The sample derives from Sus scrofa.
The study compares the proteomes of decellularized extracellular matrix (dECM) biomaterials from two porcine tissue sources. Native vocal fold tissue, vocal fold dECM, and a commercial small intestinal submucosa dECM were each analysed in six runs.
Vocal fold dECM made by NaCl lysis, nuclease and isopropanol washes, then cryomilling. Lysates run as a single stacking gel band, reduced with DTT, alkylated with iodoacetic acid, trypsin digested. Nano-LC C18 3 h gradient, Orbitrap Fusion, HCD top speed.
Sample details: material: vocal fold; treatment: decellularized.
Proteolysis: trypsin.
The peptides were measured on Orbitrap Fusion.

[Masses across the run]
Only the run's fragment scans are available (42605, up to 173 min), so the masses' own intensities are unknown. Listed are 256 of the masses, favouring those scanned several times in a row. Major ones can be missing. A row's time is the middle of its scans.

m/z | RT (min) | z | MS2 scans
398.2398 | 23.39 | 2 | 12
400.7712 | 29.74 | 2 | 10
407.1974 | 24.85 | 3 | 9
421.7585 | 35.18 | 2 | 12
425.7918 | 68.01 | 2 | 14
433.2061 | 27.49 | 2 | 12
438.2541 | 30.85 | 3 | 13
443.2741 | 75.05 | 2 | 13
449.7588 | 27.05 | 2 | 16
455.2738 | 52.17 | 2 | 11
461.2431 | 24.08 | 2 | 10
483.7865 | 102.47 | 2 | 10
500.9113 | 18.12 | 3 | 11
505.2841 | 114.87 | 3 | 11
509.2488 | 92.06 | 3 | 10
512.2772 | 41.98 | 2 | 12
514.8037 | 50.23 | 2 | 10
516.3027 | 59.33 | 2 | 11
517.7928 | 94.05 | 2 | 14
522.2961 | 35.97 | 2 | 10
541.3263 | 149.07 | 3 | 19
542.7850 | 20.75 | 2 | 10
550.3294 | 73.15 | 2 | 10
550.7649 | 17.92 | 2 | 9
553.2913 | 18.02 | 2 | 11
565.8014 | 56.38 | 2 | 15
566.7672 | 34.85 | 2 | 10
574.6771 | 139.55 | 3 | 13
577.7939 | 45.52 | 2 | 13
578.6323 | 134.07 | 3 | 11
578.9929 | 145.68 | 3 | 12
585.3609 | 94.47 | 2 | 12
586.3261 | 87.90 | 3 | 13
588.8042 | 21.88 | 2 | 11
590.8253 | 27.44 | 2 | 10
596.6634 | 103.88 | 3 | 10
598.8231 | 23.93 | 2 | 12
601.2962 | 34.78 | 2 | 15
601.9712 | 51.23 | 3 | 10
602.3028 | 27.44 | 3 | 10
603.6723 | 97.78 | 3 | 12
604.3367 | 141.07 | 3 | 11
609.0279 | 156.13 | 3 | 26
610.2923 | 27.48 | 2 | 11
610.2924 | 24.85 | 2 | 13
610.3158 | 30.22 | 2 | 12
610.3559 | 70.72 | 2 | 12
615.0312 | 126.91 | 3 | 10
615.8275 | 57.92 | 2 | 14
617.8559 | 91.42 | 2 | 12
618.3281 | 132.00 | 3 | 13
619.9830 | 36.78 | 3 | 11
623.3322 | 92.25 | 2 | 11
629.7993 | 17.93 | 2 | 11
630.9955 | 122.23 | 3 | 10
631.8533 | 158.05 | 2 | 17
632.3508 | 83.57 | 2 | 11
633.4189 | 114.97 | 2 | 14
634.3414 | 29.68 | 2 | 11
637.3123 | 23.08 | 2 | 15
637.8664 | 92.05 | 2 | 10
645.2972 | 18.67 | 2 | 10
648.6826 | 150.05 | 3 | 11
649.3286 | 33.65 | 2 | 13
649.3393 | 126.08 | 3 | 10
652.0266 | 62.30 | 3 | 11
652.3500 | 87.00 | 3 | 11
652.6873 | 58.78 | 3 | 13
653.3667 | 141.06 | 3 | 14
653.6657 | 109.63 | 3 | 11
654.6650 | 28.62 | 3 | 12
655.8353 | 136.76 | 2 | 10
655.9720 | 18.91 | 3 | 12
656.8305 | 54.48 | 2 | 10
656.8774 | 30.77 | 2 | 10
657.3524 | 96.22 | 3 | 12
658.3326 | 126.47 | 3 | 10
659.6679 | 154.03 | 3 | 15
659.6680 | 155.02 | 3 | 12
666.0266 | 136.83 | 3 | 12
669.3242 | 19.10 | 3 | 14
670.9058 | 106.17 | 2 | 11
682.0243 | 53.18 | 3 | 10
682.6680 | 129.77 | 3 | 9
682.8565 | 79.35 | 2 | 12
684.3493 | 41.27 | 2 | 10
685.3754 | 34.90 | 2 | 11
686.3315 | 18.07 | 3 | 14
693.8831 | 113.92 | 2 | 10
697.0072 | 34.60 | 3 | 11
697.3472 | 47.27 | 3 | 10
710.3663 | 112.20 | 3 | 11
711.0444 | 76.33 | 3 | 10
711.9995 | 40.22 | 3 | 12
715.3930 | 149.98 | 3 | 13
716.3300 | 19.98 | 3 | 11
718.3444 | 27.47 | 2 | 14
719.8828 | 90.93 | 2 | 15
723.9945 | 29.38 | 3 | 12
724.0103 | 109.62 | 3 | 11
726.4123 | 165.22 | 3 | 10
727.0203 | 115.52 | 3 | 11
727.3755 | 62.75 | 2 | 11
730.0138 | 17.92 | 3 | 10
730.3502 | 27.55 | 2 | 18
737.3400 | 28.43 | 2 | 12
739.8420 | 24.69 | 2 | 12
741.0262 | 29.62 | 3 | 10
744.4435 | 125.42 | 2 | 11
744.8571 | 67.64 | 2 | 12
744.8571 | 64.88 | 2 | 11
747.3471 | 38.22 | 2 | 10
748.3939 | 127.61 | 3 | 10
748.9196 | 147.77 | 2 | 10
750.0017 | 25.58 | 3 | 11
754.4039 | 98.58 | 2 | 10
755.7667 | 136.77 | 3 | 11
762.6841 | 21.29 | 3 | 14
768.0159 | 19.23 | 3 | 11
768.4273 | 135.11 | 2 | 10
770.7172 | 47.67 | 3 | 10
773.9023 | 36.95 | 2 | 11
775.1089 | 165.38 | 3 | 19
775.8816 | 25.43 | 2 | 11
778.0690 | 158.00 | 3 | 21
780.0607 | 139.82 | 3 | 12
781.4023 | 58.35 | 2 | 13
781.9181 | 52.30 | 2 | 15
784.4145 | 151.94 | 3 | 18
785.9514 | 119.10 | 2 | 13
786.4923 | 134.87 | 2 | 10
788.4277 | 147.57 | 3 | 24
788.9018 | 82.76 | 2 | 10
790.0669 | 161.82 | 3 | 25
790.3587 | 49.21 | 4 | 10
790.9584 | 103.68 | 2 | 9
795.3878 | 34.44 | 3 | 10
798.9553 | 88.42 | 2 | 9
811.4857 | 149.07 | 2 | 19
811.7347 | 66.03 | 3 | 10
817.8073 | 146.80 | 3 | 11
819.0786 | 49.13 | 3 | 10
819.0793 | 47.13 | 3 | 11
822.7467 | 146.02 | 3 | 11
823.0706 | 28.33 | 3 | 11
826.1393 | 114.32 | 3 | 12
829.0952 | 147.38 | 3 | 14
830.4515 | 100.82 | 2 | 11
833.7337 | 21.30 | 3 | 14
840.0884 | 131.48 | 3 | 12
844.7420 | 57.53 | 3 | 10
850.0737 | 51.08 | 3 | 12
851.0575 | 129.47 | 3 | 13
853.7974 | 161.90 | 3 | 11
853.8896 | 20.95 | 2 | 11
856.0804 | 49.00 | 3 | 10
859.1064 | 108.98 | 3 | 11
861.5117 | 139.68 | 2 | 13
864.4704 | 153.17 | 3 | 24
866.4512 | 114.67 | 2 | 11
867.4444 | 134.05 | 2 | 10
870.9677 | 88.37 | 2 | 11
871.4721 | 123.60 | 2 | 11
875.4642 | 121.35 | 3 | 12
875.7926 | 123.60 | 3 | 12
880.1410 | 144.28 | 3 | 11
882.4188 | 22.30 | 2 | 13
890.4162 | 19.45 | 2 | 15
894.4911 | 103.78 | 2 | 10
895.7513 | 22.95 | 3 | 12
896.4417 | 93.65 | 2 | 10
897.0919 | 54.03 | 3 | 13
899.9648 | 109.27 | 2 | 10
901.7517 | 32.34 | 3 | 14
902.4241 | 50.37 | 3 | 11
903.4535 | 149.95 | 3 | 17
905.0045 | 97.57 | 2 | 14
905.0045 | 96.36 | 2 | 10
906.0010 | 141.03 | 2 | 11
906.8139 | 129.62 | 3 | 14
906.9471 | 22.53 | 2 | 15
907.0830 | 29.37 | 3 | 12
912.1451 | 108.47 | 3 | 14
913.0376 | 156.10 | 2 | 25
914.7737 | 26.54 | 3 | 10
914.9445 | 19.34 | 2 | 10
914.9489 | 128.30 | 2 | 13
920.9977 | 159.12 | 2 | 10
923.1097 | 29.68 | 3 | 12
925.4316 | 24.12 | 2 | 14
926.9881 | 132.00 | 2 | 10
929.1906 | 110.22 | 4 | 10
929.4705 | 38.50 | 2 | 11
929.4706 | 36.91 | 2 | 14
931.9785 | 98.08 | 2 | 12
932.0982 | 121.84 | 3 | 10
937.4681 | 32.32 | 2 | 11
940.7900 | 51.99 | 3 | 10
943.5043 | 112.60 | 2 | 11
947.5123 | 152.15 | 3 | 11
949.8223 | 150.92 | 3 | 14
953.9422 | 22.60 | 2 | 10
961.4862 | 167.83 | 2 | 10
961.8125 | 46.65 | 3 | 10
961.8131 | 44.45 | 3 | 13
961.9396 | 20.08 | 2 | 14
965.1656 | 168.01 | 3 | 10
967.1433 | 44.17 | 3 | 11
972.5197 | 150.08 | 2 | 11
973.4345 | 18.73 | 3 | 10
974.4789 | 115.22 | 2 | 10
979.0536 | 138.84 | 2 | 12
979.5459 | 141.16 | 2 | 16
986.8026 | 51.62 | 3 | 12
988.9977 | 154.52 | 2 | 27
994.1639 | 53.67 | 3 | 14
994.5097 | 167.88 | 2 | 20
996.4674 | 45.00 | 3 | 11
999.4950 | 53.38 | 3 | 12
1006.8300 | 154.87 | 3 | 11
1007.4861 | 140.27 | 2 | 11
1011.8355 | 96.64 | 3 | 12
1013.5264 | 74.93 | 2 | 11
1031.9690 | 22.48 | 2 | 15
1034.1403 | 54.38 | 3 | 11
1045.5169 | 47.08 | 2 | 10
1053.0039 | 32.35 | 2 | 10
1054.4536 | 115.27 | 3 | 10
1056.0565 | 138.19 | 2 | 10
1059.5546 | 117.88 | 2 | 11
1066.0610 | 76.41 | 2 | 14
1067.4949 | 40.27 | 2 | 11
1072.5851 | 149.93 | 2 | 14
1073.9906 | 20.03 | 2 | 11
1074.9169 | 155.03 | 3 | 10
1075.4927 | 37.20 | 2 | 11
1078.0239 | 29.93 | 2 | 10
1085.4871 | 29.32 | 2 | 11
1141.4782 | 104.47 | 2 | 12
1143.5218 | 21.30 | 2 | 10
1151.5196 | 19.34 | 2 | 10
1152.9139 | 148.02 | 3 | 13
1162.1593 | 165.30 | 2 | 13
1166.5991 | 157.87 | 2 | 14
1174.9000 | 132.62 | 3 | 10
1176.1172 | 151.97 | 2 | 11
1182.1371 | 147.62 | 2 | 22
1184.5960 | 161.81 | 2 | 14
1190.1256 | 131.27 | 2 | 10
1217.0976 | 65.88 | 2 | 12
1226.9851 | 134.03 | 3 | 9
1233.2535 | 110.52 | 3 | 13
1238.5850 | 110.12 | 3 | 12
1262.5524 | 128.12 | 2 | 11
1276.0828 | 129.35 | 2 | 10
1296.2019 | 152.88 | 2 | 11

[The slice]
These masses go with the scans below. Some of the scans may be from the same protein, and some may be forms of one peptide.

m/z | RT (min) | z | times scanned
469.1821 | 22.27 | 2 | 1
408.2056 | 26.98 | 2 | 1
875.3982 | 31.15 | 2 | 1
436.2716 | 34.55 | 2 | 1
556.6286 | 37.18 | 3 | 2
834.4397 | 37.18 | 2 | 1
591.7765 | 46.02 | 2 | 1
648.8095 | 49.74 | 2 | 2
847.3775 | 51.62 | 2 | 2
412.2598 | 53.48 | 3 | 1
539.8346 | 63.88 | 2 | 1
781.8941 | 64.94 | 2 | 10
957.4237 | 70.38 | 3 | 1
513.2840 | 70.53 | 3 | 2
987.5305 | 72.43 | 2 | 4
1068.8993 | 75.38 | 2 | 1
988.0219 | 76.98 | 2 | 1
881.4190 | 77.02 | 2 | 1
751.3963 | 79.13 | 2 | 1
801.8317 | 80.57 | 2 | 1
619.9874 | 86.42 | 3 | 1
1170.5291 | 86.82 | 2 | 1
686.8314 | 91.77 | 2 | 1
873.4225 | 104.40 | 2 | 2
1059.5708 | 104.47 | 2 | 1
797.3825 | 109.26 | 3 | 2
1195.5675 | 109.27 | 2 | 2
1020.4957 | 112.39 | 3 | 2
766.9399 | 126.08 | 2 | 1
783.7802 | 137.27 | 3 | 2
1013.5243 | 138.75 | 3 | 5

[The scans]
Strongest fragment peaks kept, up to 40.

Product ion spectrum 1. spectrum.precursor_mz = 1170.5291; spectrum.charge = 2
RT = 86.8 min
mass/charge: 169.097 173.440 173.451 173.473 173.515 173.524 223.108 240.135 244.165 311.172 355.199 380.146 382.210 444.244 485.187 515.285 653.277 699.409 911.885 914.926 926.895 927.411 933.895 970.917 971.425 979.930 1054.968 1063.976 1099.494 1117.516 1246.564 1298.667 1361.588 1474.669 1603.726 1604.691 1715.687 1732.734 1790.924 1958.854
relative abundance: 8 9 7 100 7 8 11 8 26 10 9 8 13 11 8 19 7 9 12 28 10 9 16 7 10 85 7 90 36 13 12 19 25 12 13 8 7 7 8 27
Matched peaks:
  244.165 y(2) +PK
  444.244 y(4) +AE
  515.285 y(5) +A
  699.409 y(7) +AL
  1117.516 y(10) +C(+58.01)EQ
  1246.564 y(11) +E
  1361.588 y(12) +D
  1474.669 y(13) +L
  1603.726 y(14) +E
  1958.854 y(17) +PEE
  979.930 y(17)^2
  1063.976 y(19)^2 +PA
  1099.494 y(20)^2 +A
  311.172 b(4)
  382.210 b(5) +A
  355.199 y(3)-H2O
  970.917 y(17)-H2O^2
  971.425 y(17)-NH3^2
  1054.968 y(19)-H2O^2
  169.097 internal AP
  240.135 internal AAP
  485.187 internal PEEE
  653.277 internal PAPEEE
First choice: AAAPAPEEELDEC(+58.01)EQALAAEPK
P(correct): 0.99
From: Elongation factor 1-gamma (EEF1G, Q29387)

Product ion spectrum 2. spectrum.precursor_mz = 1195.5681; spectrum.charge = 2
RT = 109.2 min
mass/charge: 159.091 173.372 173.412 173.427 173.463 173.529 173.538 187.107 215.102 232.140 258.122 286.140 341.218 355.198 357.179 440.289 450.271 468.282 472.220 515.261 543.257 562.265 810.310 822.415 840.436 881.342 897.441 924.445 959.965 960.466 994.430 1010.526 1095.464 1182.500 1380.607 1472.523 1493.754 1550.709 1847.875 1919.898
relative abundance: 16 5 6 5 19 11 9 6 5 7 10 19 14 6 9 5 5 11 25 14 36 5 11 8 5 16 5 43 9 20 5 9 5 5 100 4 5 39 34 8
Matched peaks:
  232.140 y(2) +GR
  562.265 y(5) +SQD
  810.310 y(7) +SC(+58.01)
  881.342 y(8) +A
  994.430 y(9) +I
  1095.464 y(10) +T
  1182.500 y(11) +S
  1380.607 y(13) +PT
  1550.709 y(15) +GL
  1847.875 y(18) +PSI
  924.445 y(18)^2
  959.965 y(19)^2 +A
  215.102 b(2) +DV
  286.140 b(3) +A
  472.220 b(4) +W
  543.257 b(5) +A
  840.436 b(8) +PSI
  897.441 b(9) +G
  1010.526 b(10) +L
  822.415 b(8)-H2O
  187.107 a(2)
  515.261 a(5)
  258.122 internal AW
  355.198 internal PSIG
  468.282 internal PSIGL
  159.091 imm. W
  960.466 y(19)^2 iso1
First choice: DVAWAPSIGLPTSTIASC(+58.01)SQDGR
P(correct): 0.99
From: Protein SEC13 homolog (SEC13, A0A8W4FIU8)

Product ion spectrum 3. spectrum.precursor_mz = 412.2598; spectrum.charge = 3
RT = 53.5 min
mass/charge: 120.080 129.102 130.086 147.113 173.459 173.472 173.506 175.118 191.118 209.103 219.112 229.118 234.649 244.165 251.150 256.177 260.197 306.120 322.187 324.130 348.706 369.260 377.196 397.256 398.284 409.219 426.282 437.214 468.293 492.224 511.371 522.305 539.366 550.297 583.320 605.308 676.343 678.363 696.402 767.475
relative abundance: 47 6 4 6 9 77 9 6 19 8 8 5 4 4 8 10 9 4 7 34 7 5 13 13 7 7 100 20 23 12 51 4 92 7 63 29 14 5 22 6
Matched peaks:
  147.113 y(1) +K
  260.197 y(2) +L
  397.256 y(3) +H
  468.293 y(4) +A
  234.649 y(4)^2
  583.320 y(5) +D
  696.402 y(6) +L
  348.706 y(6)^2
  256.177 b(2) +RV
  369.260 b(3) +L
  426.282 b(4) +G
  539.366 b(5) +L
  767.475 b(7) +LD
  129.102 y(1)-H2O
  130.086 y(1)-NH3
  120.080 b(2)-NH3^2
  398.284 a(4)
  511.371 a(5)
  209.103 internal AH
  229.118 internal LD
  251.150 internal HL
  322.187 internal AHL
  324.130 internal DAH
  437.214 internal LDAH
First choice: RVLGLLDAHLK
P(correct): 0.99
From: Elongation factor 1-gamma (EEF1G, Q29387)

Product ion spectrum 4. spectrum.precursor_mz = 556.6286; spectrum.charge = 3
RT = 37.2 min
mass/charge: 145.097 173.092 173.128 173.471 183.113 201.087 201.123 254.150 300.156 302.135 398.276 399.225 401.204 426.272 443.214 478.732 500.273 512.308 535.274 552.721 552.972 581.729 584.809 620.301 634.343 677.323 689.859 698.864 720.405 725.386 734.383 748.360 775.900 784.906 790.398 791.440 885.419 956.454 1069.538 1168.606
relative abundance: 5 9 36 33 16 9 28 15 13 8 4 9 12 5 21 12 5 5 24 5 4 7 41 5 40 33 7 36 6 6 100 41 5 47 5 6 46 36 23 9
Matched peaks:
  620.301 y(6)
  677.323 y(7) +G
  748.360 y(8) +A
  885.419 y(9) +H
  443.214 y(9)^2
  956.454 y(10) +A
  478.732 y(10)^2
  1069.538 y(11) +L
  535.274 y(11)^2
  1168.606 y(12) +V
  584.809 y(12)^2
  634.343 y(13)^2 +V
  734.383 y(15)^2 +AE
  784.906 y(16)^2 +T
  201.123 b(2) +VT
  401.204 b(4) +AE
  500.273 b(5) +V
  698.864 b(15)^2
  775.900 y(16)-H2O^2
  183.113 b(2)-H2O
  254.150 b(3)-H2O
  689.859 b(15)-H2O^2
  173.128 a(2)
  145.097 internal TA-CO
  173.092 internal TA
  201.087 internal AE
  300.156 internal AEV
  302.135 internal TAE
  399.225 internal AEVV
First choice: VTAEVVLAHAGSSSSPR
P(correct): 0.99
From: Dolichyl-diphosphooligosaccharide--protein glycosyltransferase subunit 1 (RPN1, Q9GMB0)

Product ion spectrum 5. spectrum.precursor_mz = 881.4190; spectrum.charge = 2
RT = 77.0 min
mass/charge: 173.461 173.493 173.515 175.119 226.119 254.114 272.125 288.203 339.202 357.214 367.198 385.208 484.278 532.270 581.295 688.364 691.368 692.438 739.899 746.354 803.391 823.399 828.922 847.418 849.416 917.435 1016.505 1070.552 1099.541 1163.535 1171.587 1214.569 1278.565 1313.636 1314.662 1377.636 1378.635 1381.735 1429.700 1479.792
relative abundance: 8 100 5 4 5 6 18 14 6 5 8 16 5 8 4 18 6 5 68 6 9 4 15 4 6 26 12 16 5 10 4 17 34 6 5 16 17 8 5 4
Matched peaks:
  175.119 y(1) +R
  288.203 y(2) +L
  532.270 y(4) +ED
  688.364 y(6) +GV
  803.391 y(7) +D
  917.435 y(8) +N
  1016.505 y(9) +V
  1163.535 y(10) +M(+15.99)
  1278.565 y(11) +D
  1377.636 y(12) +V
  272.125 b(3) +EAA
  385.208 b(4) +L
  484.278 b(5) +V
  1099.541 y(10)-CH4SO
  1214.569 y(11)-CH4SO
  1313.636 y(12)-CH4SO
  254.114 b(3)-H2O
  367.198 b(4)-H2O
  581.295 b(6)-H2O
  357.214 a(4)
  849.416 precursor-CH4SO^2
  1378.635 y(12) iso1
First choice: EAALVDM(+15.99)VNDGVEDLR
P(correct): 0.99
From: Glutathione S-transferase P (GSTP1, P80031)

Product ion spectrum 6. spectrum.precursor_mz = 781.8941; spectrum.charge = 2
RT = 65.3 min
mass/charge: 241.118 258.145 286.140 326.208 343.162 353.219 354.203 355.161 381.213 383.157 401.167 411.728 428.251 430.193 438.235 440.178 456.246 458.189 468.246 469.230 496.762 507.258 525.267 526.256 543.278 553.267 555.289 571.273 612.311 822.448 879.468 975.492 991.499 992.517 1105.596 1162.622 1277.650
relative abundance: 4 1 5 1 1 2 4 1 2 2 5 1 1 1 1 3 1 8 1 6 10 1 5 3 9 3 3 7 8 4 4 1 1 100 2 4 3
Matched peaks: -
First choice: no reliable match

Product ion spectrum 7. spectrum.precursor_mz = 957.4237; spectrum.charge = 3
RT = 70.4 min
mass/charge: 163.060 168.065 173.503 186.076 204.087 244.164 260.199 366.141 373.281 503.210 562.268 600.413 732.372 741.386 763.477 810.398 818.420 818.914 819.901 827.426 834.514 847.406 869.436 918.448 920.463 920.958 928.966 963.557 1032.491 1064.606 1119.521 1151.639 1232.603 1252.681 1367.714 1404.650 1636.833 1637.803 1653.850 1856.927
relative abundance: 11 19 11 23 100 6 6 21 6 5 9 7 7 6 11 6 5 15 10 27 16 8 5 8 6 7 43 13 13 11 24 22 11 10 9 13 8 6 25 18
Matched peaks:
  260.199 y(2) +LK
  373.281 y(3) +L
  600.413 y(5) +NL
  763.477 y(6) +Y
  834.514 y(7) +A
  963.557 y(8) +E
  1064.606 y(9) +T
  1151.639 y(10) +S
  1252.681 y(11) +T
  1367.714 y(12) +D
  741.386 y(13)^2 +N
  503.210 b(5)
  732.372 y(13)-H2O^2
  168.065 HexNAc-2H2O oxonium
  186.076 HexNAc-H2O oxonium
  204.087 HexNAc oxonium
  366.141 HexHexNAc oxonium
  827.426 Y0^2
  928.966 Y1^2
  1653.850 Y0
  1856.927 Y1
First choice: TAN(+1216.42)DTSTEAYNLLLK
P(correct): 0.90
From: Laminin subunit gamma-1 (LAMC1, A0A8D0REQ7)

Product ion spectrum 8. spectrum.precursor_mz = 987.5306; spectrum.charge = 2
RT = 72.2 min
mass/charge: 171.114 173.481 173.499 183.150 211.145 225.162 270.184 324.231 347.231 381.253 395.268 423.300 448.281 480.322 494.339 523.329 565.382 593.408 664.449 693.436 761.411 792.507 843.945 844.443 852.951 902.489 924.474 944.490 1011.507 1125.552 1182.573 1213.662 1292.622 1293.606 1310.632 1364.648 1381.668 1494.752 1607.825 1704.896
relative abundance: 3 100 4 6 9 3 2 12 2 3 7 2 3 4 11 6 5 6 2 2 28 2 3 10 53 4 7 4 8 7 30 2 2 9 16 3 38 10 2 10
Matched peaks:
  347.231 y(3) +TVK
  448.281 y(4) +T
  761.411 y(7) +PSE
  924.474 y(8) +Y
  1011.507 y(9) +S
  1125.552 y(10) +N
  1182.573 y(11) +G
  1310.632 y(12) +Q
  1381.668 y(13) +A
  1494.752 y(14) +I
  1607.825 y(15) +L
  1704.896 y(16) +P
  852.951 y(16)^2
  902.489 y(17)^2 +V
  171.114 b(2) +VA
  270.184 b(3) +V
  480.322 b(5) +PL
  593.408 b(6) +I
  664.449 b(7) +A
  792.507 b(8) +Q
  1213.662 b(12)
  1292.622 y(12)-H2O
  1293.606 y(12)-NH3
  1364.648 y(13)-NH3
  843.945 y(16)-H2O^2
  844.443 y(16)-NH3^2
  183.150 internal PL-CO
  211.145 internal PL
  324.231 internal PLI
  381.253 internal AVPL
  395.268 internal PLIA
  423.300 internal VPLI
  523.329 internal PLIAQ
First choice: VAVPLIAQGNSYPSETTVK
P(correct): 0.99
From: Laminin subunit gamma-1 (LAMC1, A0A8D0REQ7)

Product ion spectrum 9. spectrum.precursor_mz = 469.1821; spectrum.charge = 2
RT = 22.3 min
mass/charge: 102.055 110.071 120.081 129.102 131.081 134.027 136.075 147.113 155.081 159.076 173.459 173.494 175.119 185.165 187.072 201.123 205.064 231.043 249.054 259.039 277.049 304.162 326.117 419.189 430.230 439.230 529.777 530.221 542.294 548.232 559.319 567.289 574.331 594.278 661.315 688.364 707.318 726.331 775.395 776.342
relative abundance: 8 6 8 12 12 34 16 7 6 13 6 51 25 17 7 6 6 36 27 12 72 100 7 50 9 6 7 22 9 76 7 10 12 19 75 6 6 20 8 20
Matched peaks:
  175.119 y(1) +R
  304.162 y(2) +E
  419.189 y(3) +D
  548.232 y(4) +E
  661.315 y(5) +L
  776.342 y(6) +D
  277.049 b(2) +C(+58.01)D
  530.221 y(4)-H2O
  259.039 b(2)-H2O
  134.027 a(1)
  249.054 a(2)
  102.055 imm. E
First choice: C(+58.01)DLEDER
P(correct): 0.99
From: small monomeric GTPase (RAP1B, A0A4X1W3V4)

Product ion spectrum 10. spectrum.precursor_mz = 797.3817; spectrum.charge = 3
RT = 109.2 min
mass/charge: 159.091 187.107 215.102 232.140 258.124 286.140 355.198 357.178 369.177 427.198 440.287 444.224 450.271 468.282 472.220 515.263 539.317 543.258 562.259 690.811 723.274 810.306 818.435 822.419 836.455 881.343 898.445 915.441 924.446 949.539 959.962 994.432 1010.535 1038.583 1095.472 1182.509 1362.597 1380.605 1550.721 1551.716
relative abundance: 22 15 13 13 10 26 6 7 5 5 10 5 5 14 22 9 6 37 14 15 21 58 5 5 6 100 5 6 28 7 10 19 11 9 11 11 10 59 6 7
The same neutral mass as scan 2, at another charge and at about the same time. Recurring here: that scan's y(8), y(9), y(10), y(11), y(13), y(15), y(18)^2 and y(19)^2.
Matched peaks:
  232.140 y(2) +GR
  562.259 y(5) +SQD
  723.274 y(6) +C(+58.01)
  810.306 y(7) +S
  881.343 y(8) +A
  994.432 y(9) +I
  1095.472 y(10) +T
  1182.509 y(11) +S
  1380.605 y(13) +PT
  690.811 y(13)^2
  1550.721 y(15) +GL
  924.446 y(18)^2 +PSI
  959.962 y(19)^2 +A
  215.102 b(2) +DV
  286.140 b(3) +A
  472.220 b(4) +W
  543.258 b(5) +A
  1010.535 b(10)
  1362.597 y(13)-H2O
  915.441 y(18)-H2O^2
  822.419 b(8)-H2O
  187.107 a(2)
  444.224 a(4)
  515.263 a(5)
  258.124 internal AW
  355.198 internal PSIG
  468.282 internal PSIGL
  159.091 imm. W
  1551.716 y(15) iso1
First choice: DVAWAPSIGLPTSTIASC(+58.01)SQDGR
P(correct): 0.99
From: Protein SEC13 homolog (SEC13, A0A8W4FIU8)

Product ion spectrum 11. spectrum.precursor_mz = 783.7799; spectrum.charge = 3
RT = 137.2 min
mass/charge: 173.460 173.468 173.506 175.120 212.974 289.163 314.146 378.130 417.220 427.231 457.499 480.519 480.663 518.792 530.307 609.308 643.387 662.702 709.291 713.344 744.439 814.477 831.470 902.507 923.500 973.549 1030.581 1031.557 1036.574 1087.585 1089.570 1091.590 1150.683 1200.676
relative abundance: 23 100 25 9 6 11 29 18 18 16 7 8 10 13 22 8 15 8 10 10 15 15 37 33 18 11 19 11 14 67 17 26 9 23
Matched peaks:
  175.120 y(1) +R
  289.163 y(2) +N
  417.220 y(3) +Q
  530.307 y(4) +L
  643.387 y(5) +L
  744.439 y(6) +T
  831.470 y(7) +S
  902.507 y(8) +A
  973.549 y(9) +A
  1030.581 y(10) +G
  1087.585 y(11) +G
  1200.676 y(12) +L
  314.146 b(3) +NAQ
  427.231 b(4) +I
  923.500 b(9)
  1036.574 b(10) +L
  609.308 b(6)-NH3
First choice: NAQIAQSPILLLGGAASTLLQNR
P(correct): 0.99
From: 2-hydroxyacyl-CoA lyase 2 (ILVBL, A0A5G2RCA6)

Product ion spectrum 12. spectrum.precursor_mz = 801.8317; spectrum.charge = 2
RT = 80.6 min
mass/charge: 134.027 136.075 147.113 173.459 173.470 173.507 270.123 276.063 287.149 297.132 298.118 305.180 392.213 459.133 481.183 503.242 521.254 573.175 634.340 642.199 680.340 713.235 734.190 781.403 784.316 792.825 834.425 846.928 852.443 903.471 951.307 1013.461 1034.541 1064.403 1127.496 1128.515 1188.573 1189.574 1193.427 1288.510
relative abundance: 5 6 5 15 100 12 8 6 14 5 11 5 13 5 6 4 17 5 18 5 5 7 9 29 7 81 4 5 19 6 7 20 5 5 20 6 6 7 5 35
Matched peaks:
  147.113 y(1) +K
  305.180 y(3) +SA
  392.213 y(4) +S
  521.254 y(5) +E
  634.340 y(6) +L
  781.403 y(7) +F
  852.443 y(8) +A
  1013.461 y(9) +C(+58.01)
  1127.496 y(10) +N
  1288.510 y(11) +C(+58.01)
  503.242 y(5)-H2O
  834.425 y(8)-H2O
  297.132 b(2)-H2O
  298.118 b(2)-NH3
  459.133 b(3)-NH3
  573.175 b(4)-NH3
  734.190 b(5)-NH3
  951.307 b(7)-H2O
  1064.403 b(8)-H2O
  1193.427 b(9)-H2O
  287.149 a(2)
  792.825 precursor-H2O^2
  276.063 internal C(+58.01)N
First choice: QWC(+58.01)NC(+58.01)AFLESSAK
P(correct): 0.99
From: a variant or close relative of small monomeric GTPase (RAP1B, A0A4X1W3V4)

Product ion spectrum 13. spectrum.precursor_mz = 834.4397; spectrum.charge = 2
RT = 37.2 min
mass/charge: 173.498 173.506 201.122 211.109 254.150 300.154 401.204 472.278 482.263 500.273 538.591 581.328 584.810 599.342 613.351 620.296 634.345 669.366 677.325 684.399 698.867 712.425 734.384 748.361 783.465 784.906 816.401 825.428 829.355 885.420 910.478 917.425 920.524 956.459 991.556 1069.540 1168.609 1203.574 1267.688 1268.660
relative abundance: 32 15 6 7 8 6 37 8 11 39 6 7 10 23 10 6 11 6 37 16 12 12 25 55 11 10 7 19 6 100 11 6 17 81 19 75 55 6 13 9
Same neutral mass as scan 4, in a different charge state and at about the same time. Shared peaks include scan 4's y(9), y(10), y(11), y(12), y(12)^2, y(13)^2, y(15)^2 and y(16)^2.
Matched peaks:
  620.296 y(6)
  677.325 y(7) +G
  748.361 y(8) +A
  885.420 y(9) +H
  956.459 y(10) +A
  1069.540 y(11) +L
  1168.609 y(12) +V
  584.810 y(12)^2
  1267.688 y(13) +V
  634.345 y(13)^2
  734.384 y(15)^2 +AE
  784.906 y(16)^2 +T
  201.122 b(2) +VT
  401.204 b(4) +AE
  500.273 b(5) +V
  599.342 b(6) +V
  712.425 b(7) +L
  783.465 b(8) +A
  920.524 b(9) +H
  991.556 b(10) +A
  698.867 b(15)^2
  254.150 b(3)-H2O
  482.263 b(5)-H2O
  581.328 b(6)-H2O
  472.278 a(5)
  825.428 precursor-H2O^2
  300.154 internal AEV
First choice: VTAEVVLAHAGSSSSPR
P(correct): 0.99
From: Dolichyl-diphosphooligosaccharide--protein glycosyltransferase subunit 1 (RPN1, Q9GMB0)

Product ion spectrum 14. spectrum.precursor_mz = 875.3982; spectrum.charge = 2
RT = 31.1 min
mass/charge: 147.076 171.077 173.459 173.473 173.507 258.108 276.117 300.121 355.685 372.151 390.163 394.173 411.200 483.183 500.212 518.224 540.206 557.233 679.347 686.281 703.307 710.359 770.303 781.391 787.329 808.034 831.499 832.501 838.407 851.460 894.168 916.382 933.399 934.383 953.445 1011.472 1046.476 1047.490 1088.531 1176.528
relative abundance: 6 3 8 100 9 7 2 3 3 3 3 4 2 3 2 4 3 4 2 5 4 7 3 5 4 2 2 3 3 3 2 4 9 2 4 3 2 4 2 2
Matched peaks:
  147.076 y(1) +Q
  276.117 y(2) +E
  390.163 y(3) +N
  518.224 y(4) +Q
  703.307 y(6) +GQ
  933.399 y(8) +TE
  1046.476 y(9) +I
  1047.490 b(11)
  258.108 y(2)-H2O
  372.151 y(3)-H2O
  500.212 y(4)-H2O
  686.281 y(6)-NH3
  916.382 y(8)-NH3
  411.200 b(5)-H2O
First choice: GQGSVSTSITEGQQNEQ
P(correct): 0.90
From: Protein SEC13 homolog (SEC13, A0A8W4FIU8)

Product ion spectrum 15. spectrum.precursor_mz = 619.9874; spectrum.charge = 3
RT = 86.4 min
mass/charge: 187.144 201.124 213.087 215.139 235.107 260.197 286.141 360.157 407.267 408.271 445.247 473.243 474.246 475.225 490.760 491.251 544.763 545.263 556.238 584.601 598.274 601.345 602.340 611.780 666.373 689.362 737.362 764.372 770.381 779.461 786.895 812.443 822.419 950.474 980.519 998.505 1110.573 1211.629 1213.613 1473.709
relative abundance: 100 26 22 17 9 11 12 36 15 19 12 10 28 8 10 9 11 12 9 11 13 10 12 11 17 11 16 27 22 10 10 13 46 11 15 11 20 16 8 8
Matched peaks:
  260.197 y(2) +IK
  666.373 y(5) +YDK
  779.461 y(6) +I
  1110.573 y(9) +SED
  1211.629 y(10) +T
  1473.709 y(12) +DF
  737.362 y(12)^2
  786.895 y(13)^2 +V
  822.419 y(14)^2 +A
  215.139 b(2) +TI
  187.144 a(2)
  286.141 internal AVD
First choice: TIAVDFTSEDIYDKIK
P(correct): 0.99
From: Very-long-chain 3-oxoacyl-CoA reductase (HSD17B12, A0A4X1SHZ3)

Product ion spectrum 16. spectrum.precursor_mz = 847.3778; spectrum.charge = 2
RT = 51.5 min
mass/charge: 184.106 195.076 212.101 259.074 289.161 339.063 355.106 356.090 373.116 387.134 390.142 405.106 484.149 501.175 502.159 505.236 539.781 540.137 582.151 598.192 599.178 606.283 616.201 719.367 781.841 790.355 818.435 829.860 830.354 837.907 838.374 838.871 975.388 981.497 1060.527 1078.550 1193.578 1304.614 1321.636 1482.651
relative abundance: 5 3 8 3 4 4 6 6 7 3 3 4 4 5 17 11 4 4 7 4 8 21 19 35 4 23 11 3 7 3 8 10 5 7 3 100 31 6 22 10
Matched peaks:
  289.161 y(2) +NR
  505.236 y(4) +SE
  606.283 y(5) +T
  719.367 y(6) +L
  818.435 y(7) +V
  981.497 y(8) +Y
  1078.550 y(9) +P
  539.781 y(9)^2
  1193.578 y(10) +D
  1321.636 y(11) +Q
  1482.651 y(12) +C(+58.01)
  790.355 y(13)^2 +P
  212.101 b(2) +NP
  373.116 b(3) +C(+58.01)
  501.175 b(4) +Q
  616.201 b(5) +D
  975.388 b(8) +PYV
  1304.614 y(11)-NH3
  781.841 y(13)-NH3^2
  195.076 b(2)-NH3
  355.106 b(3)-H2O
  356.090 b(3)-NH3
  484.149 b(4)-NH3
  598.192 b(5)-H2O
  599.178 b(5)-NH3
  184.106 a(2)
  838.374 precursor-H2O^2
  838.871 precursor-NH3^2
  259.074 internal PC(+58.01)
  387.134 internal PC(+58.01)Q
  405.106 internal C(+58.01)QD
  502.159 internal PC(+58.01)QD
First choice: NPC(+58.01)QDPYVLTSENR
P(correct): 0.99
From: EGF-containing fibulin-like extracellular matrix protein 1 (EFEMP1, A0A4X1WBU1)

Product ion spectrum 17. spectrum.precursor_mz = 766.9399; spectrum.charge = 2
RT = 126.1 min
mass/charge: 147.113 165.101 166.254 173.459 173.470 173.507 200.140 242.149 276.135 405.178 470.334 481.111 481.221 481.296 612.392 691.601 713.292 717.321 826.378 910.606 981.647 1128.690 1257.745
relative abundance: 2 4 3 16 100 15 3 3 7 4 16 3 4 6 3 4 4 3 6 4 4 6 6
Matched peaks:
  147.113 y(1) +K
  470.334 y(4) +PLI
  910.606 y(8)
  981.647 y(9) +A
  1128.690 y(10) +F
  1257.745 y(11) +E
  276.135 b(2) +FQ
  405.178 b(3) +E
First choice: FQEFADIVIPLIK
P(correct): 0.99
From: Proteasome adapter and scaffold protein ECM29 (ECPAS, A0A4X1V870)

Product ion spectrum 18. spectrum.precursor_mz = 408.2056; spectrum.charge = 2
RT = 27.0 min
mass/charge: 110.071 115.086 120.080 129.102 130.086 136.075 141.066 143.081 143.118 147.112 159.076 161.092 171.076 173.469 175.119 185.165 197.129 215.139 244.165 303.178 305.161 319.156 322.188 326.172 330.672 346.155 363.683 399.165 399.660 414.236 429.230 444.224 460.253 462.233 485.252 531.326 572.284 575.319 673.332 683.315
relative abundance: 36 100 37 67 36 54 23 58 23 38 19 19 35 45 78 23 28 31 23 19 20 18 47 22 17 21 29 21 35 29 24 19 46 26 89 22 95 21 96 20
Matched peaks:
  175.119 y(1) +R
  322.188 y(2) +F
  485.252 y(3) +Y
  572.284 y(4) +S
  673.332 y(5) +T
  143.081 b(2) +AA
  305.161 y(2)-NH3
  363.683 y(6)-H2O^2
  115.086 a(2)
  120.080 imm. F
  136.075 imm. Y
First choice: AATSYFR
P(correct): 0.99
From: Transmembrane protein 254 (TMEM254, A0A8D1C2F6)

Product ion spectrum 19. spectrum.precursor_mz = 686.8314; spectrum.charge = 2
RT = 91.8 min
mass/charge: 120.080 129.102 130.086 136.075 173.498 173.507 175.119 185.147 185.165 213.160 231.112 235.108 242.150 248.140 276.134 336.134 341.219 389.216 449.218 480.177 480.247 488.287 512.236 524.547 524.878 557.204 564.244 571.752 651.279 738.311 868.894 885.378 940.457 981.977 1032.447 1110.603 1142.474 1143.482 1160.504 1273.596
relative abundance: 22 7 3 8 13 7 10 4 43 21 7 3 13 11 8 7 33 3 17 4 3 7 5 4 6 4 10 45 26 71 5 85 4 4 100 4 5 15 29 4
Matched peaks:
  175.119 y(1) +R
  336.134 y(2) +C(+58.01)
  449.218 y(3) +I
  564.244 y(4) +D
  651.279 y(5) +S
  738.311 y(6) +S
  885.378 y(7) +F
  1032.447 y(8) +F
  1160.504 y(9) +Q
  1273.596 y(10) +L
  213.160 b(2) +VL
  341.219 b(3) +Q
  488.287 b(4) +F
  1143.482 y(9)-NH3
  571.752 y(9)-H2O^2
  185.165 a(2)
  235.108 internal FS
  242.150 internal LQ
  248.140 internal QF-CO
  276.134 internal QF
  389.216 internal LQF
  120.080 imm. F
First choice: VLQFFSSDIC(+58.01)R
P(correct): 0.99
From: Platelet glycoprotein 4 (LOC100511343, A0A4X1SIV0)

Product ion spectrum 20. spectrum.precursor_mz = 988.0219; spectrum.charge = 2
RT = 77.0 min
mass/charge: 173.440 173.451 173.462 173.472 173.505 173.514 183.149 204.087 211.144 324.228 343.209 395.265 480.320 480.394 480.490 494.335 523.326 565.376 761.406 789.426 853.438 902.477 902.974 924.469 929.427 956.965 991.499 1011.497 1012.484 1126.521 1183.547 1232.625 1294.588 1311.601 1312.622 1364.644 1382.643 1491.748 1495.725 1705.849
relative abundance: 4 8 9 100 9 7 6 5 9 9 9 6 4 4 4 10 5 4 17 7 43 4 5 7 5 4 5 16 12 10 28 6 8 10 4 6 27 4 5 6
Relative to scan 8, the neutral mass is about 0.98 Da heavier. The peaks in common include scan 8's b(5), y(7), y(8) and y(9). Shifted by that mass: scan 8's y(10) to 1126.521, y(11) to 1183.547, y(12) to 1311.601, y(13) to 1382.643, y(14) to 1495.725.
Matched peaks:
  761.406 y(7)
  924.469 y(8) +Y
  1011.497 y(9) +S
  1126.521 y(10) +N(+0.98)
  1183.547 y(11) +G
  1311.601 y(12) +Q
  1382.643 y(13) +A
  1495.725 y(14) +I
  1705.849 y(16) +PL
  853.438 y(16)^2
  902.974 y(17)^2 +V
  480.320 b(5)
  1294.588 y(12)-NH3
  1364.644 y(13)-H2O
  183.149 internal PL-CO
  211.144 internal PL
  324.228 internal PLI
  395.265 internal PLIA
  523.326 internal PLIAQ
First choice: VAVPLIAQGN(+0.98)SYPSETTVK
P(correct): 0.98
From: Laminin subunit gamma-1 (LAMC1, A0A8D0REQ7)

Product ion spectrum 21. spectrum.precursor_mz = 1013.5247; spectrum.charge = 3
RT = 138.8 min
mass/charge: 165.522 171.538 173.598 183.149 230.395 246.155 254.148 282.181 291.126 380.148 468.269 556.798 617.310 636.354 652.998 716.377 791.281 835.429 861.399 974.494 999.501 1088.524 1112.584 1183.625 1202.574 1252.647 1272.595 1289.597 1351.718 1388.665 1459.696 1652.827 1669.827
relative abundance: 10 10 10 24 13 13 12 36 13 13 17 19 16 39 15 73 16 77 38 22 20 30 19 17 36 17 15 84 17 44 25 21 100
Matched peaks:
  246.155 y(2) +AR
  861.399 y(7)
  974.494 y(8) +I
  1088.524 y(9) +N
  1202.574 y(10) +N
  1289.597 y(11) +S
  1388.665 y(12) +V
  1459.696 y(13) +A
  1669.827 y(15) +PI
  835.429 y(15)^2
  617.310 b(6)
  716.377 b(7) +V
  999.501 b(9) +PW
  1112.584 b(10) +L
  1183.625 b(11) +A
  1272.595 y(11)-NH3
  1652.827 y(15)-NH3
  1252.647 b(12)-H2O
  1351.718 b(13)-H2O
  282.181 internal PIA
First choice: AAAQFQVPWLASVPIAVSNNIDEEELAR
P(correct): 0.99
From: Nicotinate phosphoribosyltransferase (A0A480KYX1)

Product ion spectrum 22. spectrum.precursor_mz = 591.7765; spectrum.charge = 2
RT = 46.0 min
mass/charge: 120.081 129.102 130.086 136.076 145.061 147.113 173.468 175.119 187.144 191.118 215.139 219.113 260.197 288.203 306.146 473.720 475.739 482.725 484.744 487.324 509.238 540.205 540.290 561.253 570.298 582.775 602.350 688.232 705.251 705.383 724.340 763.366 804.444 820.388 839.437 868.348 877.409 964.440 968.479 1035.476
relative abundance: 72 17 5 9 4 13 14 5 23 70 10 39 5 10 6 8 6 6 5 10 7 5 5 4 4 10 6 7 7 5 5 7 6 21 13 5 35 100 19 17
Matched peaks:
  147.113 y(1) +K
  260.197 y(2) +I
  487.324 y(4) +NL
  602.350 y(5) +D
  763.366 y(6) +C(+58.01)
  820.388 y(7) +G
  877.409 y(8) +G
  964.440 y(9) +S
  482.725 y(9)^2
  1035.476 y(10) +A
  219.113 b(2) +FA
  306.146 b(3) +S
  129.102 y(1)-H2O
  130.086 y(1)-NH3
  473.720 y(9)-H2O^2
  509.238 y(10)-H2O^2
  191.118 a(2)
  582.775 precursor-H2O^2
  145.061 internal SG
  120.081 imm. F
First choice: FASGGC(+58.01)DNLIK
P(correct): 0.99
From: Protein SEC13 homolog (SEC13, A0A8W4FIU8)

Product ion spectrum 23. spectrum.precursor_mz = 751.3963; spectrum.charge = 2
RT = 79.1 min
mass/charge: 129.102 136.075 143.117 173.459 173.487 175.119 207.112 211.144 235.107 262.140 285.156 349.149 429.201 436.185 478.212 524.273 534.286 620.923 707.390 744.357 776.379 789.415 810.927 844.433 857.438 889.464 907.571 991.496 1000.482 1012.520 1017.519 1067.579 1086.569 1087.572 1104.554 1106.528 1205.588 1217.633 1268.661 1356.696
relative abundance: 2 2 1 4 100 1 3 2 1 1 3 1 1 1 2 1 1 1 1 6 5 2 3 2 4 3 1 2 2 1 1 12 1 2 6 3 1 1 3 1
Matched peaks:
  262.140 y(2) +DK
  478.212 y(4) +TD
  776.379 y(7) +GIQ
  889.464 y(8) +L
  1017.519 y(9) +Q
  1104.554 y(10) +S
  1217.633 y(11) +L
  285.156 b(3) +GLN
  129.102 y(1)-H2O
  143.117 a(2)
First choice: GLNLSQLGIQTDDK
P(correct): 0.90
From: Glutathione reductase (GSR, A0A8D1Q9F8)
Looks chimeric with: FSGGSPILGYYVDK (2+), giving b(2) 235.107, b(4) 349.149, b(5) 436.185, y(4) 524.273, y(6) 744.357, y(7) 857.438, y(9) 1067.579

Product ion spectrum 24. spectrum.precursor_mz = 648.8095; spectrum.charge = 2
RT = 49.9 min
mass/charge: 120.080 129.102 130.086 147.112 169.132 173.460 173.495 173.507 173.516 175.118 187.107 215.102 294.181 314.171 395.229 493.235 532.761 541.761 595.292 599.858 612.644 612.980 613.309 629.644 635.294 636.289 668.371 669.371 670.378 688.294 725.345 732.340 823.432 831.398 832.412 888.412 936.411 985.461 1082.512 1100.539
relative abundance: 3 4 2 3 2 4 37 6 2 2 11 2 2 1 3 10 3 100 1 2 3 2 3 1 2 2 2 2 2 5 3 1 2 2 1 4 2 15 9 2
Matched peaks:
  147.112 y(1) +K
  294.181 y(2) +F
  395.229 y(3) +T
  725.345 y(6) +SQD
  888.412 y(7) +Y
  985.461 y(8) +P
  493.235 y(8)^2
  1082.512 y(9) +P
  541.761 y(9)^2
  215.102 b(2) +DV
  129.102 y(1)-H2O
  130.086 y(1)-NH3
  532.761 y(9)-H2O^2
  187.107 a(2)
  688.294 internal PPYSQD
  120.080 imm. F
First choice: DVPPYSQDTFK
P(correct): 0.99
From: Dolichyl-diphosphooligosaccharide--protein glycosyltransferase subunit 1 (RPN1, Q9GMB0)

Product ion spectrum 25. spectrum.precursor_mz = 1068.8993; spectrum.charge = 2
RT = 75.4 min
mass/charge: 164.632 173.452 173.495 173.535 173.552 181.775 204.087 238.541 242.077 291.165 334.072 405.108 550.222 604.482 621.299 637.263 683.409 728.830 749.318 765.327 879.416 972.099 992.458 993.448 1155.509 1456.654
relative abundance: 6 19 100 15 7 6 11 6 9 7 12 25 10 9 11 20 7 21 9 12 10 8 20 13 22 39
Matched peaks:
  550.222 y(5)
  637.263 y(6) +S
  765.327 y(7) +Q
  992.458 y(9) +NL
  1155.509 y(10) +Y
  1456.654 y(13) +PGF
  728.830 y(13)^2
  334.072 b(3) +DC(+58.01)G
  405.108 b(4) +A
First choice: DC(+58.01)GAC(+58.01)DPGFYNLQSGQGC(+58.01)K
P(correct): 0.90
From: Laminin subunit gamma-1 (LAMC1, A0A8D0REQ7)

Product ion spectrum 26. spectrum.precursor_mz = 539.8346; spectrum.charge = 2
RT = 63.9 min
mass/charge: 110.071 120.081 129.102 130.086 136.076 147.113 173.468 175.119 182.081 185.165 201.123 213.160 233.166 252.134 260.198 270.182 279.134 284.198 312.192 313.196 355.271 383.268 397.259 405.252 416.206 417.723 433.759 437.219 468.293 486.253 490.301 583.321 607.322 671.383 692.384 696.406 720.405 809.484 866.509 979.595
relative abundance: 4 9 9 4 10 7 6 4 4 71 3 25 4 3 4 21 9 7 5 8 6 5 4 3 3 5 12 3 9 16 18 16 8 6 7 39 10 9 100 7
Against scan 3, the neutral mass is about 156.10 Da lighter. The peaks in common include that scan's y(1), y(2), y(3), y(4), y(5) and y(6). Moved by the same mass: scan 3's b(3) to 213.160 (b(2) here), b(4) to 270.182 (b(3) here), b(5) to 383.268 (b(4) here).
Matched peaks:
  147.113 y(1) +K
  260.198 y(2) +L
  397.259 y(3) +H
  468.293 y(4) +A
  583.321 y(5) +D
  696.406 y(6) +L
  809.484 y(7) +L
  405.252 y(7)^2
  866.509 y(8) +G
  433.759 y(8)^2
  979.595 y(9) +L
  490.301 y(9)^2
  213.160 b(2) +VL
  270.182 b(3) +G
  383.268 b(4) +L
  129.102 y(1)-H2O
  130.086 y(1)-NH3
  185.165 a(2)
  355.271 a(4)
  284.198 internal LGL
  110.071 imm. H
First choice: VLGLLDAHLK
P(correct): 0.99
From: Elongation factor 1-gamma (EEF1G, Q29387)

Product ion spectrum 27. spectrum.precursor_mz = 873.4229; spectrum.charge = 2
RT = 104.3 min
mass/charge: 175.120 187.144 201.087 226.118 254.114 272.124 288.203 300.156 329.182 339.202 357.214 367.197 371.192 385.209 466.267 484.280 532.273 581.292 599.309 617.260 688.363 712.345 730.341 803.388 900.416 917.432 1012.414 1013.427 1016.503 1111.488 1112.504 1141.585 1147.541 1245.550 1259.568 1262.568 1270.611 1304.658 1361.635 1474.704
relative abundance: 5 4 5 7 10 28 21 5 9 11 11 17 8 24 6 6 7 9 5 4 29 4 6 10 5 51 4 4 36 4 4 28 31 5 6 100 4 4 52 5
Against scan 5, the neutral mass is about 15.99 Da lighter. Shared peaks include that scan's b(5), y(1), y(2), y(4), y(6), y(7), y(8) and y(9). Shifted by that mass: that scan's y(10) to 1147.541, y(11) to 1262.568, y(12) to 1361.635.
Matched peaks:
  175.120 y(1) +R
  288.203 y(2) +L
  532.273 y(4) +ED
  688.363 y(6) +GV
  803.388 y(7) +D
  917.432 y(8) +N
  1016.503 y(9) +V
  1147.541 y(10) +M
  1262.568 y(11) +D
  1361.635 y(12) +V
  201.087 b(2) +EA
  272.124 b(3) +A
  385.209 b(4) +L
  484.280 b(5) +V
  599.309 b(6) +D
  730.341 b(7) +M
  1245.550 y(11)-NH3
  254.114 b(3)-H2O
  367.197 b(4)-H2O
  466.267 b(5)-H2O
  581.292 b(6)-H2O
  357.214 a(4)
First choice: EAALVDMVNDGVEDLR
P(correct): 0.99
From: Glutathione S-transferase P (GSTP1, P80031)

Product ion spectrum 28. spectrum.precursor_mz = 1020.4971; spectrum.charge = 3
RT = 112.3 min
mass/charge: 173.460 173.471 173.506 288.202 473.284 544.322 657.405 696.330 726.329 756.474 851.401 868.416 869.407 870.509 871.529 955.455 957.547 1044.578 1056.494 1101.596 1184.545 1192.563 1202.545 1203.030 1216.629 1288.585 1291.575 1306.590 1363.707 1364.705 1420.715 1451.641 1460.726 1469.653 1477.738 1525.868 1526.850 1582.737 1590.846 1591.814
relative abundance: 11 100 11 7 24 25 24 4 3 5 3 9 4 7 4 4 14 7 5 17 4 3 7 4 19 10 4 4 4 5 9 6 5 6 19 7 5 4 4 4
Matched peaks:
  288.202 y(2) +LR
  473.284 y(4) +GQ
  544.322 y(5) +A
  657.405 y(6) +L
  756.474 y(7) +V
  870.509 y(8) +N
  957.547 y(9) +S
  1044.578 y(10) +S
  1101.596 y(11) +G
  1216.629 y(12) +D
  1363.707 y(13) +F
  1420.715 y(14) +G
  1477.738 y(15) +G
  696.330 b(8)
  868.416 b(10) +TA
  955.455 b(11) +S
  1056.494 b(12) +T
  1306.590 b(14) +YS
  1469.653 b(15) +Y
  1582.737 b(16) +L
  1460.726 y(15)-NH3
  1288.585 b(14)-H2O
  1451.641 b(15)-H2O
  1364.705 y(13) iso1
First choice: AQGPDGGLTASTYSYLGGFDGSSNVLAGQLR
P(correct): 0.99
From: Nicotinate phosphoribosyltransferase (A0A480KYX1)

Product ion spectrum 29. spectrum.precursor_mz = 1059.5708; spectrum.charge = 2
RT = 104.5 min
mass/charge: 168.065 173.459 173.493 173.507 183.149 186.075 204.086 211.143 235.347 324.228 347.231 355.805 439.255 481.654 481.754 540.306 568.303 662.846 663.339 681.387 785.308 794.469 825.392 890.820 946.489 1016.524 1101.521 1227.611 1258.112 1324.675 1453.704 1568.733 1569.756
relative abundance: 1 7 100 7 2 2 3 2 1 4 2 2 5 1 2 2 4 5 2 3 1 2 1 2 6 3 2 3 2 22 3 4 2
Matched peaks:
  347.231 y(3) +SLK
  1016.524 y(9)
  1227.611 y(11) +PN
  1324.675 y(12) +P
  662.846 y(12)^2
  1453.704 y(13) +E
  1568.733 y(14) +D
  946.489 y(17)^2 +PIL
  324.228 b(3) +ILP
  794.469 b(7)
  439.255 internal PILD
First choice: ILPILDEPPNPTNVEESLK
P(correct): 0.90
From: Tropomodulin 3 (TMOD3, A0A8D0UIK0)

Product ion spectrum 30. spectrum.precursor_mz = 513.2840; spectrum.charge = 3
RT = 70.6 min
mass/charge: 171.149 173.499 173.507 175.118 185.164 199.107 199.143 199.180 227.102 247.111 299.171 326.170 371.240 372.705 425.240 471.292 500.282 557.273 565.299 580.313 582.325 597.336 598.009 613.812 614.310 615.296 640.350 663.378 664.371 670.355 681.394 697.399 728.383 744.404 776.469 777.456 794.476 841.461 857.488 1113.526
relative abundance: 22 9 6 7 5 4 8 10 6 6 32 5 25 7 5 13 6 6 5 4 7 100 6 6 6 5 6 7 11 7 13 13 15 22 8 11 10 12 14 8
Matched peaks:
  471.292 y(4)
  1113.526 y(9)
  557.273 y(9)^2
  613.812 y(10)^2 +L
  670.355 y(11)^2 +L
  199.143 b(2) +VV
  171.149 a(2)
  614.310 y(10)^2 iso1
First choice: VVLLDENFHPLNK
P(correct): 0.90
From: Alpha-2-macroglobulin (A2M, A0A8D1JCS4)

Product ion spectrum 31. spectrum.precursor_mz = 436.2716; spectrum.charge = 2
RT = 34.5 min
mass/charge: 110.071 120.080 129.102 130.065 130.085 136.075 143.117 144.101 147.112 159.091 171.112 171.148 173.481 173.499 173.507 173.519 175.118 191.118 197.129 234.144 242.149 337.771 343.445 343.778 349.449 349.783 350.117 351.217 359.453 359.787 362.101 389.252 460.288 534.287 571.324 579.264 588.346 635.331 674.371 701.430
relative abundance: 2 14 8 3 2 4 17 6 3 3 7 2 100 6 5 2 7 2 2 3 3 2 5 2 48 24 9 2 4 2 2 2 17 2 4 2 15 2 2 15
Matched peaks:
  175.118 y(1) +R
  389.252 y(3) +TL
  460.288 y(4) +A
  588.346 y(5) +Q
  701.430 y(6) +L
  351.217 y(6)^2
  171.112 b(2) +AV
  571.324 y(5)-NH3
  143.117 a(2)
First choice: AVLQATLR
P(correct): 0.99
From: Aminoacyl tRNA synthetase complex interacting multifunctional protein 1 (AIMP1, A0A8D0S2R8)

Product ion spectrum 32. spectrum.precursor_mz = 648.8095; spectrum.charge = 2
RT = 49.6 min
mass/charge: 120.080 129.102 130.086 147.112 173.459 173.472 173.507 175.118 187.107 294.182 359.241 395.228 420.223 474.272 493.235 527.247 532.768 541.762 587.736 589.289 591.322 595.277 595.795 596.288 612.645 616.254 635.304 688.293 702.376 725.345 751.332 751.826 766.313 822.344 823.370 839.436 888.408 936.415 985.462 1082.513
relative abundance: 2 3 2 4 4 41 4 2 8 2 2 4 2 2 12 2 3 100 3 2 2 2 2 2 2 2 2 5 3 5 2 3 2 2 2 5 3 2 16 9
Same precursor as scan 24 and at about the same time. Shared peaks include that scan's y(2), y(3), y(6), y(7), y(8), y(8)^2, y(9) and y(9)^2.
Matched peaks:
  147.112 y(1) +K
  294.182 y(2) +F
  395.228 y(3) +T
  725.345 y(6) +SQD
  888.408 y(7) +Y
  985.462 y(8) +P
  493.235 y(8)^2
  1082.513 y(9) +P
  541.762 y(9)^2
  129.102 y(1)-H2O
  130.086 y(1)-NH3
  187.107 a(2)
  688.293 internal PPYSQD
  120.080 imm. F
First choice: DVPPYSQDTFK
P(correct): 0.99
From: Dolichyl-diphosphooligosaccharide--protein glycosyltransferase subunit 1 (RPN1, Q9GMB0)

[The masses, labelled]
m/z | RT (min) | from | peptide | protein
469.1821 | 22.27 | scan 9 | C(+58.01)DLEDER | RAP1B
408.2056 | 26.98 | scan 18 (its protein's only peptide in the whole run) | AATSYFR | TMEM254 (rests on one peptide)
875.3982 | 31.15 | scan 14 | GQGSVSTSITEGQQNEQ | SEC13
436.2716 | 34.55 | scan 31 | AVLQATLR | AIMP1
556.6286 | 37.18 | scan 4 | VTAEVVLAHAGSSSSPR | RPN1
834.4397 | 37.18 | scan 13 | VTAEVVLAHAGSSSSPR | RPN1
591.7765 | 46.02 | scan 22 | FASGGC(+58.01)DNLIK | SEC13
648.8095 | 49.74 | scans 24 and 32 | DVPPYSQDTFK | RPN1
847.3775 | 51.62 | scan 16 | NPC(+58.01)QDPYVLTSENR | EFEMP1
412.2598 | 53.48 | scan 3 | RVLGLLDAHLK | EEF1G
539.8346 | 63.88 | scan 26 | VLGLLDAHLK | EEF1G
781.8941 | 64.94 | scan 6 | unassigned | -
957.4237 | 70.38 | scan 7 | TAN(+1216.42)DTSTEAYNLLLK | LAMC1
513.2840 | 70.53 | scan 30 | VVLLDENFHPLNK | A2M
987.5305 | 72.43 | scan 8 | VAVPLIAQGNSYPSETTVK | LAMC1
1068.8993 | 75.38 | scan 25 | DC(+58.01)GAC(+58.01)DPGFYNLQSGQGC(+58.01)K | LAMC1
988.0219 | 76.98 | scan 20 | VAVPLIAQGN(+0.98)SYPSETTVK | LAMC1
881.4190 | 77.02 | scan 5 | EAALVDM(+15.99)VNDGVEDLR | GSTP1
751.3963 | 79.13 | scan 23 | GLNLSQLGIQTDDK | GSR
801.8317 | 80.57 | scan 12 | QWC(+58.01)NC(+58.01)AFLESSAK | a variant or close relative of RAP1B
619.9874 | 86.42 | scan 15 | TIAVDFTSEDIYDKIK | HSD17B12
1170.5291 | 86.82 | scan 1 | AAAPAPEEELDEC(+58.01)EQALAAEPK | EEF1G
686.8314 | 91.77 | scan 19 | VLQFFSSDIC(+58.01)R | Platelet glycoprotein 4 (A0A4X1SIV0)
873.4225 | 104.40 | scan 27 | EAALVDMVNDGVEDLR | GSTP1
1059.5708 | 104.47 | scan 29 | ILPILDEPPNPTNVEESLK | TMOD3
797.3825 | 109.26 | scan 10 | DVAWAPSIGLPTSTIASC(+58.01)SQDGR | SEC13
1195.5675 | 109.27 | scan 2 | DVAWAPSIGLPTSTIASC(+58.01)SQDGR | SEC13
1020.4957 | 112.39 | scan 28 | AQGPDGGLTASTYSYLGGFDGSSNVLAGQLR | Nicotinate phosphoribosyltransferase (A0A480KYX1)
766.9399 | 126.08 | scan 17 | FQEFADIVIPLIK | ECPAS
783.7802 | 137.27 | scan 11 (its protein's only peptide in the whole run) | NAQIAQSPILLLGGAASTLLQNR | ILVBL (rests on one peptide)
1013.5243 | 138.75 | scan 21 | AAAQFQVPWLASVPIAVSNNIDEEELAR | Nicotinate phosphoribosyltransferase (A0A480KYX1)

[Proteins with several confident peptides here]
- Scans 1, 3 and 26: 3 peptides of Elongation factor 1-gamma (EEF1G, Q29387). These scans cover residues 132-142 and 249-270 of its 432 residues.
- Scans 2, 10, 14 and 22: 3 peptides of Protein SEC13 homolog (SEC13, A0A8W4FIU8). These scans cover residues 210-220, 245-267 and 334-350 of its 350 residues.
- Scans 4, 13, 24 and 32: 2 peptides of Dolichyl-diphosphooligosaccharide--protein glycosyltransferase subunit 1 (RPN1, Q9GMB0). These scans cover residues 50-66 and 206-216 of its 608 residues.
- Scans 7, 8, 20 and 25: 3 peptides of Laminin subunit gamma-1 (LAMC1, A0A8D0REQ7). These scans cover residues 603-621, 914-932 and 1202-1216 of its 1608 residues.
- Scans 9 and 12: 2 peptides of small monomeric GTPase (RAP1B, A0A4X1W3V4) or of its close relatives.
- Scans 21 and 28: 2 peptides of Nicotinate phosphoribosyltransferase (A0A480KYX1). These scans cover residues 250-280 and 415-442 of its 615 residues.